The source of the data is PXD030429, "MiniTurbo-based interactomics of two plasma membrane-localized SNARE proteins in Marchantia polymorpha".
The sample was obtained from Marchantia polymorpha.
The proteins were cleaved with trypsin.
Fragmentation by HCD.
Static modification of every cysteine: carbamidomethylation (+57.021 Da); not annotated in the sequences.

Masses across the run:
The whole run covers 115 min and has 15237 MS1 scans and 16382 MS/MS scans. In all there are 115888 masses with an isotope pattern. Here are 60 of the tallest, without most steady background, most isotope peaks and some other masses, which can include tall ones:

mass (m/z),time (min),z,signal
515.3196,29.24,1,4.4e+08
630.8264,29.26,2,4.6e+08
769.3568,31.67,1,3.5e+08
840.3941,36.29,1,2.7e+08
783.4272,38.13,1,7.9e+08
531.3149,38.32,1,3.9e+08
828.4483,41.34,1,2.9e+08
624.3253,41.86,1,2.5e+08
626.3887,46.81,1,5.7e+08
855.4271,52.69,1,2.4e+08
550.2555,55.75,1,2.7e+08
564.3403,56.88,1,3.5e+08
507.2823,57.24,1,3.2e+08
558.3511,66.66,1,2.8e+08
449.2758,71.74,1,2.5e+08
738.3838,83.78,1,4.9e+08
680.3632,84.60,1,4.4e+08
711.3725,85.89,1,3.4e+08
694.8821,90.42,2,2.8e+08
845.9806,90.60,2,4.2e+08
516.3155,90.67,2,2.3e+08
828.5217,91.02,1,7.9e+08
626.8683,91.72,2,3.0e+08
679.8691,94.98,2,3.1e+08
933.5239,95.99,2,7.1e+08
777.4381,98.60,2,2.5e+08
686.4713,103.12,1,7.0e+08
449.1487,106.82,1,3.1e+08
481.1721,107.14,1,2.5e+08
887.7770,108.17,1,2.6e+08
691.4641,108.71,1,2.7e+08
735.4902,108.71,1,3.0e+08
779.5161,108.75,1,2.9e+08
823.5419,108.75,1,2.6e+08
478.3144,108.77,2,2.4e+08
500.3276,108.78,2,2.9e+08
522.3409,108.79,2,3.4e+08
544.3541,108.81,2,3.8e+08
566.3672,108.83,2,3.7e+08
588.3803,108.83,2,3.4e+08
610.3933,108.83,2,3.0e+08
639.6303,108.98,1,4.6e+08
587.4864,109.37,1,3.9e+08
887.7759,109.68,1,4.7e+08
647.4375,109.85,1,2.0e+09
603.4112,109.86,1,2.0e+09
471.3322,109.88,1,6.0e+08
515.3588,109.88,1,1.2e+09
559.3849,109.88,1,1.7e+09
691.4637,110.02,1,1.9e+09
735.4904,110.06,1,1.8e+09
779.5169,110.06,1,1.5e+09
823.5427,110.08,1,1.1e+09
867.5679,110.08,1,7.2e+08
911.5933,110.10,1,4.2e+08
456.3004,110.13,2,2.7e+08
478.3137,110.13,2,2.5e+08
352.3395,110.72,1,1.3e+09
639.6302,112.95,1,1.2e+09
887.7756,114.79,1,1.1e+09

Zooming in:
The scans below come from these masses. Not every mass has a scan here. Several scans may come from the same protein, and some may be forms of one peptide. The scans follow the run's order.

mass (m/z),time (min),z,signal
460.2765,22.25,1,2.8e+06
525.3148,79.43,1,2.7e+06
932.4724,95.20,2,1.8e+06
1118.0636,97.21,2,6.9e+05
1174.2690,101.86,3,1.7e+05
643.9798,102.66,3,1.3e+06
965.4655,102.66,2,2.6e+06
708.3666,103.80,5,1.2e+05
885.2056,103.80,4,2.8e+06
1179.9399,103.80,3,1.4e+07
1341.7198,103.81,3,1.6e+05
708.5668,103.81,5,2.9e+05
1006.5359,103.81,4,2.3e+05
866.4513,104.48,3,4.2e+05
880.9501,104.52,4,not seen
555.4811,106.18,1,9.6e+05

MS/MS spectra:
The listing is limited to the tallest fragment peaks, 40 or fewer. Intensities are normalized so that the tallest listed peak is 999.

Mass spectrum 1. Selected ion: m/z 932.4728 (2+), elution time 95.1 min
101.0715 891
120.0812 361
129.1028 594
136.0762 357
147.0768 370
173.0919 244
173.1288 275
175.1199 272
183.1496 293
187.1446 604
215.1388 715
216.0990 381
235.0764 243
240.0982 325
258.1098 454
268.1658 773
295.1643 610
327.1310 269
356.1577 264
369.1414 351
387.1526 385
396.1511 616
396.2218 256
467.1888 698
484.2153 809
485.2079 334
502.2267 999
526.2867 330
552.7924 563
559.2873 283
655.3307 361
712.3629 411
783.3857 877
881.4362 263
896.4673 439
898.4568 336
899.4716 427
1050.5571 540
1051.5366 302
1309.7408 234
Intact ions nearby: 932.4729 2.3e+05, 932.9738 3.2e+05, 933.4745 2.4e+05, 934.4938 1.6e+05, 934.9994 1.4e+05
Match: QSQSAPLSVEEQIATIY
Reliability: fairly high, 85%
Source protein: ATP synthase subunit alpha, chloroplastic (atpA, P06283)
Fragment matches:
101.0715 891 a1+
120.0812 361 none
129.1028 594 none
136.0762 357 immonium Y
147.0768 370 none
173.0919 244 none
173.1288 275 none
175.1199 272 none
183.1496 293 none
187.1446 604 none
215.1388 715 none
216.0990 381 b2+
235.0764 243 none
240.0982 325 none
258.1098 454 none
268.1658 773 none
295.1643 610 y2+
327.1310 269 b3-NH3+
356.1577 264 none
369.1414 351 int EEQ-H2O
387.1526 385 int EEQ
396.1511 616 none
396.2218 256 none
467.1888 698 none
484.2153 809 b5-H2O+
485.2079 334 b5-NH3+
502.2267 999 b5+
526.2867 330 int PLSVE
552.7924 563 none
559.2873 283 none
655.3307 361 int PLSVEE
712.3629 411 b7+
783.3857 877 none
881.4362 263 b9-NH3+
896.4673 439 none
898.4568 336 b9+
899.4716 427 none
1050.5571 540 none
1051.5366 302 none
1309.7408 234 none

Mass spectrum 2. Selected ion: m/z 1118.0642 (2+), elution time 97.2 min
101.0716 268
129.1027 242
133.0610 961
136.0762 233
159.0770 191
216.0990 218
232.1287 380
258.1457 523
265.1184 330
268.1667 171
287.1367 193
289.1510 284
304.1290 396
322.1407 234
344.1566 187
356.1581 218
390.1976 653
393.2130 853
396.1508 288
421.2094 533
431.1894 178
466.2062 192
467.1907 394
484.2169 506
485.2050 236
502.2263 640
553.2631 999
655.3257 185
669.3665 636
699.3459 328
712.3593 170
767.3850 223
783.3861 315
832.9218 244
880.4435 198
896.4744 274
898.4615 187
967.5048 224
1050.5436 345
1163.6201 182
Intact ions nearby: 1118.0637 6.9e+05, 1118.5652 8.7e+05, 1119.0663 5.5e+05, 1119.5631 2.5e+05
Compared with scan 1, the neutral mass is about 371.18 Da heavier. Shared peaks include scan 1's b2+, b5+, b7+ and b9+.
Match: QSQSAPLSVEEQIATIYTGVN
Reliability: high, 99%
Source protein: ATP synthase subunit alpha, chloroplastic (atpA, P06283)
Fragment matches:
101.0716 268 a1+
129.1027 242 none
133.0610 961 y1+
136.0762 233 immonium Y
159.0770 191 int SA
216.0990 218 b2+
232.1287 380 y2+
258.1457 523 int TGV
265.1184 330 int YT
268.1667 171 none
287.1367 193 int QSA
289.1510 284 y3+
304.1290 396 int YTG-H2O
322.1407 234 int YTG
344.1566 187 b3+
356.1581 218 none
390.1976 653 y4+
393.2130 853 none
396.1508 288 none
421.2094 533 int YTGV
431.1894 178 b4+
466.2062 192 none
467.1907 394 none
484.2169 506 b5-H2O+
485.2050 236 b5-NH3+
502.2263 640 b5+
553.2631 999 y5+
655.3257 185 int PLSVEE
669.3665 636 none
699.3459 328 none
712.3593 170 b7+
767.3850 223 y7+
783.3861 315 none
832.9218 244 none
880.4435 198 b9-H2O+
896.4744 274 none
898.4615 187 b9+
967.5048 224 none
1050.5436 345 none
1163.6201 182 none

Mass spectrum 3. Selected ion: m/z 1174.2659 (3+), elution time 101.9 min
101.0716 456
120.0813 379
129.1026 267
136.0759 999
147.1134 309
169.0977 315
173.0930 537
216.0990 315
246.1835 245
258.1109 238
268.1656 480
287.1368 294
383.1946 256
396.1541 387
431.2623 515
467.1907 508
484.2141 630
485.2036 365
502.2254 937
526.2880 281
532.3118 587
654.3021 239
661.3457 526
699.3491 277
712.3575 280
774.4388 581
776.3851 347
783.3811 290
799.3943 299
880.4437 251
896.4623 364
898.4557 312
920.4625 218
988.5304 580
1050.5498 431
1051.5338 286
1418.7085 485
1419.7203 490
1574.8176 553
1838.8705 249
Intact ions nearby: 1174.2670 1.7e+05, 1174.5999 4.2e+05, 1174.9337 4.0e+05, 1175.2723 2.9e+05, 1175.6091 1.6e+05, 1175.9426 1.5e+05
Match: [Gln->pyro-Glu]-QSQSAPLSVEEQIATIYTGVNGYLDVLETGQVK
Reliability: fairly high, 90%
Source protein: ATP synthase subunit alpha, chloroplastic (atpA, P06283)
Fragment matches:
101.0716 456 immonium Q
120.0813 379 none
129.1026 267 y1-H2O+
136.0759 999 immonium Y
147.1134 309 y1+
169.0977 315 int AP
173.0930 537 int AT
216.0990 315 int SQ
246.1835 245 y2+
258.1109 238 int EQ
268.1656 480 none
287.1368 294 int QSA
383.1946 256 none
396.1541 387 b4-H2O+
431.2623 515 y4+
467.1907 508 b5-H2O+
484.2141 630 none
485.2036 365 b5+
502.2254 937 none
526.2880 281 int PLSVE
532.3118 587 y5+
654.3021 239 none
661.3457 526 y6+
699.3491 277 none
712.3575 280 none
774.4388 581 y7+
776.3851 347 none
783.3811 290 none
799.3943 299 none
880.4437 251 none
896.4623 364 none
898.4557 312 none
920.4625 218 none
988.5304 580 y9+
1050.5498 431 none
1051.5338 286 none
1418.7085 485 y13-NH3+
1419.7203 490 y13-NH3+ M+1
1574.8176 553 y15-NH3+
1838.8705 249 none

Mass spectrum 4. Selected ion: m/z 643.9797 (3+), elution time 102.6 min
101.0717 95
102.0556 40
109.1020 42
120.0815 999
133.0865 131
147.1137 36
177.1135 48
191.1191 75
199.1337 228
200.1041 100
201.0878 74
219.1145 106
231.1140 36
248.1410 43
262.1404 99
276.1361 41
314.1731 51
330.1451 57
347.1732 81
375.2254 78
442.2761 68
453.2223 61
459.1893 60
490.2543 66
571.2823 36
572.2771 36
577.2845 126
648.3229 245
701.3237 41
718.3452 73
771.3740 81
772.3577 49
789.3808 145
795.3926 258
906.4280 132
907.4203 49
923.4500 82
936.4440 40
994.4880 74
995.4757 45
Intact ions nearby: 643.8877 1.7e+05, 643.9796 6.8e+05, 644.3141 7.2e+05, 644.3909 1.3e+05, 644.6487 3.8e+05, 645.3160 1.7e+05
Match: QFAELEAFAQFASDLDK
Reliability: high, 99%
Source protein: ATP synthase subunit alpha, chloroplastic (atpA, P06283)
Fragment matches:
101.0717 95 a1+
102.0556 40 immonium E
109.1020 42 none
120.0815 999 immonium F
133.0865 131 none
147.1137 36 y1+
177.1135 48 none
191.1191 75 int FA-CO
199.1337 228 none
200.1041 100 int AQ
201.0878 74 int AE
219.1145 106 int FA
231.1140 36 none
248.1410 43 a2+
262.1404 99 y2+
276.1361 41 b2+
314.1731 51 int AEL
330.1451 57 b3-NH3+
347.1732 81 b3+
375.2254 78 y3+
442.2761 68 none
453.2223 61 y8-H2O++
459.1893 60 b4-NH3+
490.2543 66 y4+
571.2823 36 y10++
572.2771 36 b5-NH3+
577.2845 126 y5+
648.3229 245 y6+
701.3237 41 b6-NH3+
718.3452 73 b6+
771.3740 81 b7-H2O+
772.3577 49 b7-NH3+
789.3808 145 b7+
795.3926 258 y7+
906.4280 132 y8-NH3+
907.4203 49 none
923.4500 82 y8+
936.4440 40 b8+
994.4880 74 y9+
995.4757 45 none

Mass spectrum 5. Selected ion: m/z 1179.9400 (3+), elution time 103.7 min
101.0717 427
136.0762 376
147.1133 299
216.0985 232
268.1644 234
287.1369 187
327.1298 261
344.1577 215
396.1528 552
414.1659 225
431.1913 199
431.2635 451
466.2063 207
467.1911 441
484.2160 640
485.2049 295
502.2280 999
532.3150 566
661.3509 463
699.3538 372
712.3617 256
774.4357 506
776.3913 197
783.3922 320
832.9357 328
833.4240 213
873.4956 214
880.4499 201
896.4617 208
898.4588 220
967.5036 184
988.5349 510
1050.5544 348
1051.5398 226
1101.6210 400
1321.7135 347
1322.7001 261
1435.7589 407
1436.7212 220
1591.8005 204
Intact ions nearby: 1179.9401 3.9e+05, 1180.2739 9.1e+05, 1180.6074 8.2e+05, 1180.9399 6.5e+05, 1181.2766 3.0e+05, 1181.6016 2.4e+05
Compared with scan 3, this peptide measures about 17.02 Da heavier. Recurring here: that scan's y1+, y4+, y5+, y6+, y7+ and y9+. Moved by the same mass: scan 3's b5+ to 502.2280.
Match: QSQSAPLSVEEQIATIYTGVNGYLDVLETGQVK
Reliability: high, 99%
Source protein: ATP synthase subunit alpha, chloroplastic (atpA, P06283)
Fragment matches:
101.0717 427 a1+
136.0762 376 immonium Y
147.1133 299 y1+
216.0985 232 b2+
268.1644 234 none
287.1369 187 int QSA
327.1298 261 b3-NH3+
344.1577 215 b3+
396.1528 552 none
414.1659 225 b4-NH3+
431.1913 199 b4+
431.2635 451 y4+
466.2063 207 none
467.1911 441 none
484.2160 640 b5-H2O+
485.2049 295 b5-NH3+
502.2280 999 b5+
532.3150 566 y5+
661.3509 463 y6+
699.3538 372 none
712.3617 256 b7+
774.4357 506 y7+
776.3913 197 none
783.3922 320 none
832.9357 328 none
833.4240 213 none
873.4956 214 y8+
880.4499 201 b9-H2O+
896.4617 208 none
898.4588 220 b9+
967.5036 184 none
988.5349 510 y9+
1050.5544 348 none
1051.5398 226 none
1101.6210 400 y10+
1321.7135 347 y12+
1322.7001 261 none
1435.7589 407 y13+
1436.7212 220 none
1591.8005 204 none

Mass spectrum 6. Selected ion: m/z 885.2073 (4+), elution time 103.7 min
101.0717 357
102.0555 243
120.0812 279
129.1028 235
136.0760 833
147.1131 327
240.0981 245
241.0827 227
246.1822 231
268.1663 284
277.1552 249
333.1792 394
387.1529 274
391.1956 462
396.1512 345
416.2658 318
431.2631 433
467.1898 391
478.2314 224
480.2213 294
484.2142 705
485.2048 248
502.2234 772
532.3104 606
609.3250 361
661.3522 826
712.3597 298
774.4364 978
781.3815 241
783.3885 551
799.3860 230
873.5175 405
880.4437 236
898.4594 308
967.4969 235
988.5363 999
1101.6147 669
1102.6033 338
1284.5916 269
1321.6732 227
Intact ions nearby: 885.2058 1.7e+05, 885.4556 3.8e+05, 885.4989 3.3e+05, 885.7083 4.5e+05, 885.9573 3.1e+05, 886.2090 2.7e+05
Same neutral mass as scan 5, at another charge and at about the same time. Shared peaks include that scan's b9+, y1+, y4+, y5+, y6+, y7+, y9+ and y10+.
Match: QSQSAPLSVEEQIATIYTGVNGYLDVLETGQVK
Reliability: fairly high, 90%
Source protein: ATP synthase subunit alpha, chloroplastic (atpA, P06283)
Fragment matches:
101.0717 357 a1+
102.0555 243 immonium E
120.0812 279 none
129.1028 235 y1-H2O+
136.0760 833 immonium Y
147.1131 327 y1+
240.0981 245 none
241.0827 227 none
246.1822 231 y2+
268.1663 284 none
277.1552 249 int IY
333.1792 394 none
387.1529 274 int EEQ
391.1956 462 none
396.1512 345 none
416.2658 318 none
431.2631 433 y4+
467.1898 391 none
478.2314 224 none
480.2213 294 none
484.2142 705 b5-H2O+
485.2048 248 b5-NH3+
502.2234 772 b5+
532.3104 606 y5+
609.3250 361 none
661.3522 826 y6+
712.3597 298 b7+
774.4364 978 y7+
781.3815 241 b8-H2O+
783.3885 551 none
799.3860 230 b8+
873.5175 405 y8+
880.4437 236 b9-H2O+
898.4594 308 b9+
967.4969 235 none
988.5363 999 y9+
1101.6147 669 y10+
1102.6033 338 none
1284.5916 269 b12+
1321.6732 227 none

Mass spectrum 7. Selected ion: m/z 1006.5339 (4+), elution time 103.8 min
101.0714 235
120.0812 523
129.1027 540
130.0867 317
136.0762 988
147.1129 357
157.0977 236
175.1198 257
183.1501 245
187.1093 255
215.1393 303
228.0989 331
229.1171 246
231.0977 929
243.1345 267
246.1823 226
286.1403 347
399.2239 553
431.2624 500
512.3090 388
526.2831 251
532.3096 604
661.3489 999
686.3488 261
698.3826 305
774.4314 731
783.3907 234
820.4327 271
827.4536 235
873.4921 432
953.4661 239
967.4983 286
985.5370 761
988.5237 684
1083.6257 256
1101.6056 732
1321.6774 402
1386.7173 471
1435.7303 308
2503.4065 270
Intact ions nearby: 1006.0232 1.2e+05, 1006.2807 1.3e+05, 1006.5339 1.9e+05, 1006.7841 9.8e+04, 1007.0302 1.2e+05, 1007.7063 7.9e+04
Match: ELLKQSQSAPLSVEEQIATIYTGVNGYLDVLETGQVK at M+2
Reliability: fairly high, 90%
Source protein: ATP synthase subunit alpha, chloroplastic (atpA, P06283)
Fragment matches:
101.0714 235 immonium Q
120.0812 523 none
129.1027 540 y1-H2O+
130.0867 317 y1-NH3+
136.0762 988 immonium Y
147.1129 357 y1+
157.0977 236 int GV
175.1198 257 none
183.1501 245 none
187.1093 255 none
215.1393 303 a2+
228.0989 331 none
229.1171 246 int VE
231.0977 929 int ET
243.1345 267 b2+
246.1823 226 y2+
286.1403 347 none
399.2239 553 none
431.2624 500 y4+
512.3090 388 none
526.2831 251 int PLSVE
532.3096 604 y5+
661.3489 999 y6+
686.3488 261 none
698.3826 305 none
774.4314 731 y7+
783.3907 234 none
820.4327 271 b15++
827.4536 235 b7+
873.4921 432 y8+
953.4661 239 none
967.4983 286 b18-H2O++
985.5370 761 b9+
988.5237 684 y9+
1083.6257 256 y10-H2O+
1101.6056 732 y10+
1321.6774 402 y12+
1386.7173 471 none
1435.7303 308 y13+
2503.4065 270 none

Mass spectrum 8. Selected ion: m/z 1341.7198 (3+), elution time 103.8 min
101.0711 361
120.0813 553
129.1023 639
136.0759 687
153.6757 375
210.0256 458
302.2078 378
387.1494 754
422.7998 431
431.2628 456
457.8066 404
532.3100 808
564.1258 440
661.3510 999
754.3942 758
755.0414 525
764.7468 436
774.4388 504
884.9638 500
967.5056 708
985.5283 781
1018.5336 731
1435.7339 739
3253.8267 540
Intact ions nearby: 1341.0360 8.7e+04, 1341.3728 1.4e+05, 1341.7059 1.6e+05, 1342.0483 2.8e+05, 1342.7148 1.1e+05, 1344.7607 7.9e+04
Match: ELLKQSQSAPLSVEEQIATIYTGVNGYLDVLETGQVK at M+2
Reliability: low, 55%
Competing matches: ELLKQSQSAPLSVEEQ[Deamidated]IATIYTGVNGYLDVLETGQVK at M+1, very low, 5%
Either deamidation, or the instrument picked a heavier isotope.
Source protein: ATP synthase subunit alpha, chloroplastic (atpA, P06283), if the peptide is right
Fragment matches, taking the likeliest candidate:
101.0711 361 immonium Q
120.0813 553 none
129.1023 639 y1-H2O+
136.0759 687 immonium Y
153.6757 375 none
210.0256 458 none
302.2078 378 none
387.1494 754 int EEQ
422.7998 431 none
431.2628 456 y4+
457.8066 404 none
532.3100 808 y5+
564.1258 440 none
661.3510 999 y6+
754.3942 758 none
755.0414 525 none
764.7468 436 none
774.4388 504 y7+
884.9638 500 none
967.5056 708 b9-H2O+
985.5283 781 b9+
1018.5336 731 b19-NH3++
1435.7339 739 y13+
3253.8267 540 none

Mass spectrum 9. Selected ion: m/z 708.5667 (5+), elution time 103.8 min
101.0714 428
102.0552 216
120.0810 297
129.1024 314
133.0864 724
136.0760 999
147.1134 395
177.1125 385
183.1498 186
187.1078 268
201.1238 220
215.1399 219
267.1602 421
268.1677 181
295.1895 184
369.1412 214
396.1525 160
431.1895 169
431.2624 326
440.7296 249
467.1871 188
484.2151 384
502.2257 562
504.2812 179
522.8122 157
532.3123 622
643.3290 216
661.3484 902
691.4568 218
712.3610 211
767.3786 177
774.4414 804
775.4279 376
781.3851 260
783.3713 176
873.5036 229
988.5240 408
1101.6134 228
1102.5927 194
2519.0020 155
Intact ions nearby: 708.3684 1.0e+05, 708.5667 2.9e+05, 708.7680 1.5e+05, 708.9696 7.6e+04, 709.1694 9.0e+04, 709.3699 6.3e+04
Match: QSQSAPLSVEEQIATIYTGVNGYLDVLETGQVK at M+1
Reliability: fairly high, 85%
Source protein: ATP synthase subunit alpha, chloroplastic (atpA, P06283)
Fragment matches:
101.0714 428 a1+
102.0552 216 immonium E
120.0810 297 none
129.1024 314 y1-H2O+
133.0864 724 none
136.0760 999 immonium Y
147.1134 395 y1+
177.1125 385 none
183.1498 186 none
187.1078 268 int SV
201.1238 220 int LS
215.1399 219 int TI
267.1602 421 none
268.1677 181 none
295.1895 184 none
369.1412 214 none
396.1525 160 none
431.1895 169 b4+
431.2624 326 y4+
440.7296 249 none
467.1871 188 none
484.2151 384 b5-H2O+
502.2257 562 b5+
504.2812 179 none
522.8122 157 none
532.3123 622 y5+
643.3290 216 none
661.3484 902 y6+
691.4568 218 none
712.3610 211 b7+
767.3786 177 none
774.4414 804 y7+
775.4279 376 none
781.3851 260 b8-H2O+
783.3713 176 none
873.5036 229 y8+
988.5240 408 y9+
1101.6134 228 y10+
1102.5927 194 none
2519.0020 155 none

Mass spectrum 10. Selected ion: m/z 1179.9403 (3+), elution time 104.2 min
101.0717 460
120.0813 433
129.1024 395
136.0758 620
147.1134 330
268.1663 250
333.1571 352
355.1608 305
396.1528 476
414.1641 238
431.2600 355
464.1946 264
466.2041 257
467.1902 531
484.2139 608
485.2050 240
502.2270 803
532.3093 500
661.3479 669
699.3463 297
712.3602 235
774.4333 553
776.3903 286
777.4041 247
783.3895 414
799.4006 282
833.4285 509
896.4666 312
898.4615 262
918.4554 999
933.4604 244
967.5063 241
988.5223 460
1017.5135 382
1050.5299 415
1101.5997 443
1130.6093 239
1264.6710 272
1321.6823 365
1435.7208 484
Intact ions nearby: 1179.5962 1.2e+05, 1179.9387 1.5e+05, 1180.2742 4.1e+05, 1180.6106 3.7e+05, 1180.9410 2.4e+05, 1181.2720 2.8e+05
Same precursor as scan 5. Shared peaks include that scan's b9+, y1+, y4+, y5+, y6+, y7+, y9+ and y10+.
Match: QSQSAPLSVEEQIATIYTGVNGYLDVLETGQVK
Reliability: fairly high, 90%
Source protein: ATP synthase subunit alpha, chloroplastic (atpA, P06283)
Fragment matches:
101.0717 460 a1+
120.0813 433 none
129.1024 395 y1-H2O+
136.0758 620 immonium Y
147.1134 330 y1+
268.1663 250 none
333.1571 352 none
355.1608 305 none
396.1528 476 none
414.1641 238 b4-NH3+
431.2600 355 y4+
464.1946 264 none
466.2041 257 none
467.1902 531 none
484.2139 608 b5-H2O+
485.2050 240 b5-NH3+
502.2270 803 b5+
532.3093 500 y5+
661.3479 669 y6+
699.3463 297 none
712.3602 235 b7+
774.4333 553 y7+
776.3903 286 none
777.4041 247 none
783.3895 414 none
799.4006 282 b8+
833.4285 509 none
896.4666 312 none
898.4615 262 b9+
918.4554 999 none
933.4604 244 none
967.5063 241 none
988.5223 460 y9+
1017.5135 382 none
1050.5299 415 none
1101.5997 443 y10+
1130.6093 239 none
1264.6710 272 y11+
1321.6823 365 y12+
1435.7208 484 y13+

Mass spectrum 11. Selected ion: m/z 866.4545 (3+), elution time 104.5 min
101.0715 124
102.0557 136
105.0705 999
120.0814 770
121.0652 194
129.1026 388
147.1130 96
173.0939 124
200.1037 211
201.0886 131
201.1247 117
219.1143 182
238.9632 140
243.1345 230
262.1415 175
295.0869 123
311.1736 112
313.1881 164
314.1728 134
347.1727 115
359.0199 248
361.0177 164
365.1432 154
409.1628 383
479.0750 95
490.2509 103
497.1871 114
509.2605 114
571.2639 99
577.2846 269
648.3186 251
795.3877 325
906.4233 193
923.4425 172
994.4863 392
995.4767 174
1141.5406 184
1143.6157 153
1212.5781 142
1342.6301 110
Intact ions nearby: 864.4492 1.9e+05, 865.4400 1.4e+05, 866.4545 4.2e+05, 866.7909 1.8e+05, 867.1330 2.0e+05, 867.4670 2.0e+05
Against scan 4, the neutral mass is about 667.42 Da heavier. The peaks in common include that scan's y1+, y2+, y4+, y5+, y6+, y7+, y8+ and y9+.
Match: LKLELAQFAELEAFAQFASDLDK
Reliability: fairly high, 90%
Source protein: ATP synthase subunit alpha, chloroplastic (atpA, P06283)
Fragment matches:
101.0715 124 immonium Q
102.0557 136 immonium E
105.0705 999 none
120.0814 770 immonium F
121.0652 194 none
129.1026 388 y1-H2O+
147.1130 96 y1+
173.0939 124 none
200.1037 211 none
201.0886 131 none
201.1247 117 none
219.1143 182 none
238.9632 140 none
243.1345 230 none
262.1415 175 y2+
295.0869 123 none
311.1736 112 none
313.1881 164 int LAQ
314.1728 134 int ELA
347.1727 115 int AQF
359.0199 248 none
361.0177 164 none
365.1432 154 none
409.1628 383 none
479.0750 95 none
490.2509 103 y4+
497.1871 114 none
509.2605 114 none
571.2639 99 none
577.2846 269 y5+
648.3186 251 y6+
795.3877 325 y7+
906.4233 193 y8-NH3+
923.4425 172 y8+
994.4863 392 y9+
995.4767 174 none
1141.5406 184 y10+
1143.6157 153 none
1212.5781 142 y11+
1342.6301 110 none

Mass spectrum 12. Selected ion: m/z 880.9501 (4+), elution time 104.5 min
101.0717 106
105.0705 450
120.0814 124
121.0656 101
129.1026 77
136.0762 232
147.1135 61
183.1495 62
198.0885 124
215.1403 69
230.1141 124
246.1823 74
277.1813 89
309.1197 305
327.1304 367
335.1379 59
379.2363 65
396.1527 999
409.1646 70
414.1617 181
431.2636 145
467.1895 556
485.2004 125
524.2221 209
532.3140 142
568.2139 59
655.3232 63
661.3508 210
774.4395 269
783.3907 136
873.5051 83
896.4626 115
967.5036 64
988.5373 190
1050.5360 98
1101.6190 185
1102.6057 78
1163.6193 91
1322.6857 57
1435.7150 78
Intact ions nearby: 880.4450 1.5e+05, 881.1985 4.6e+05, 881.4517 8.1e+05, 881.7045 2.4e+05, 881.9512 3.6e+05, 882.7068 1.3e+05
Same neutral mass as scan 3, at another charge, but 3 min later. Shared peaks include scan 3's b5+, y1+, y2+, y4+, y5+, y6+, y7+ and y9+.
Match: [Gln->pyro-Glu]-QSQSAPLSVEEQIATIYTGVNGYLDVLETGQVK
Reliability: fairly high, 90%
Source protein: ATP synthase subunit alpha, chloroplastic (atpA, P06283)
Fragment matches:
101.0717 106 immonium Q
105.0705 450 none
120.0814 124 none
121.0656 101 none
129.1026 77 y1-H2O+
136.0762 232 immonium Y
147.1135 61 y1+
183.1495 62 none
198.0885 124 none
215.1403 69 int TI
230.1141 124 none
246.1823 74 y2+
277.1813 89 none
309.1197 305 b3-H2O+
327.1304 367 b3+
335.1379 59 int NGY
379.2363 65 none
396.1527 999 b4-H2O+
409.1646 70 none
414.1617 181 b4+
431.2636 145 y4+
467.1895 556 b5-H2O+
485.2004 125 b5+
524.2221 209 none
532.3140 142 y5+
568.2139 59 none
655.3232 63 none
661.3508 210 y6+
774.4395 269 y7+
783.3907 136 none
873.5051 83 y8+
896.4626 115 none
967.5036 64 none
988.5373 190 y9+
1050.5360 98 none
1101.6190 185 y10+
1102.6057 78 none
1163.6193 91 none
1322.6857 57 none
1435.7150 78 none

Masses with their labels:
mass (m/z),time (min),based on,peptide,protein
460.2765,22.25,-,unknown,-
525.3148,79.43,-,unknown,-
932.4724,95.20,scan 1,QSQSAPLSVEEQIATIY,atpA
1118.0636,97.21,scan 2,QSQSAPLSVEEQIATIYTGVN,atpA
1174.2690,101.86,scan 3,[Gln->pyro-Glu]-QSQSAPLSVEEQIATIYTGVNGYLDVLETGQVK,atpA
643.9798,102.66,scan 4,QFAELEAFAQFASDLDK,atpA
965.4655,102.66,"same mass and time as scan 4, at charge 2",QFAELEAFAQFASDLDK,atpA
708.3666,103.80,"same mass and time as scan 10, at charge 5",QSQSAPLSVEEQIATIYTGVNGYLDVLETGQVK,atpA
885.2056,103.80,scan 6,QSQSAPLSVEEQIATIYTGVNGYLDVLETGQVK,atpA
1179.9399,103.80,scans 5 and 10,QSQSAPLSVEEQIATIYTGVNGYLDVLETGQVK,atpA
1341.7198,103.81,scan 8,ELLKQSQSAPLSVEEQIATIYTGVNGYLDVLETGQVK at M+2 (uncertain),"atpA, if the peptide is right"
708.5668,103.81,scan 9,QSQSAPLSVEEQIATIYTGVNGYLDVLETGQVK at M+1,atpA
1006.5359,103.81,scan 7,ELLKQSQSAPLSVEEQIATIYTGVNGYLDVLETGQVK at M+2,atpA
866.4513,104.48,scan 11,LKLELAQFAELEAFAQFASDLDK,atpA
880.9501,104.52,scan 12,[Gln->pyro-Glu]-QSQSAPLSVEEQIATIYTGVNGYLDVLETGQVK,atpA
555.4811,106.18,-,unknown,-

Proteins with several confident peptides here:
- Scans 1, 2, 3, 4, 5, 6, 7, 9, 10, 11 and 12: 6 peptides of ATP synthase subunit alpha, chloroplastic (atpA, P06283). These scans cover residues 383-405 and 419-455 of its 507 residues. Scan 8 may belong here too.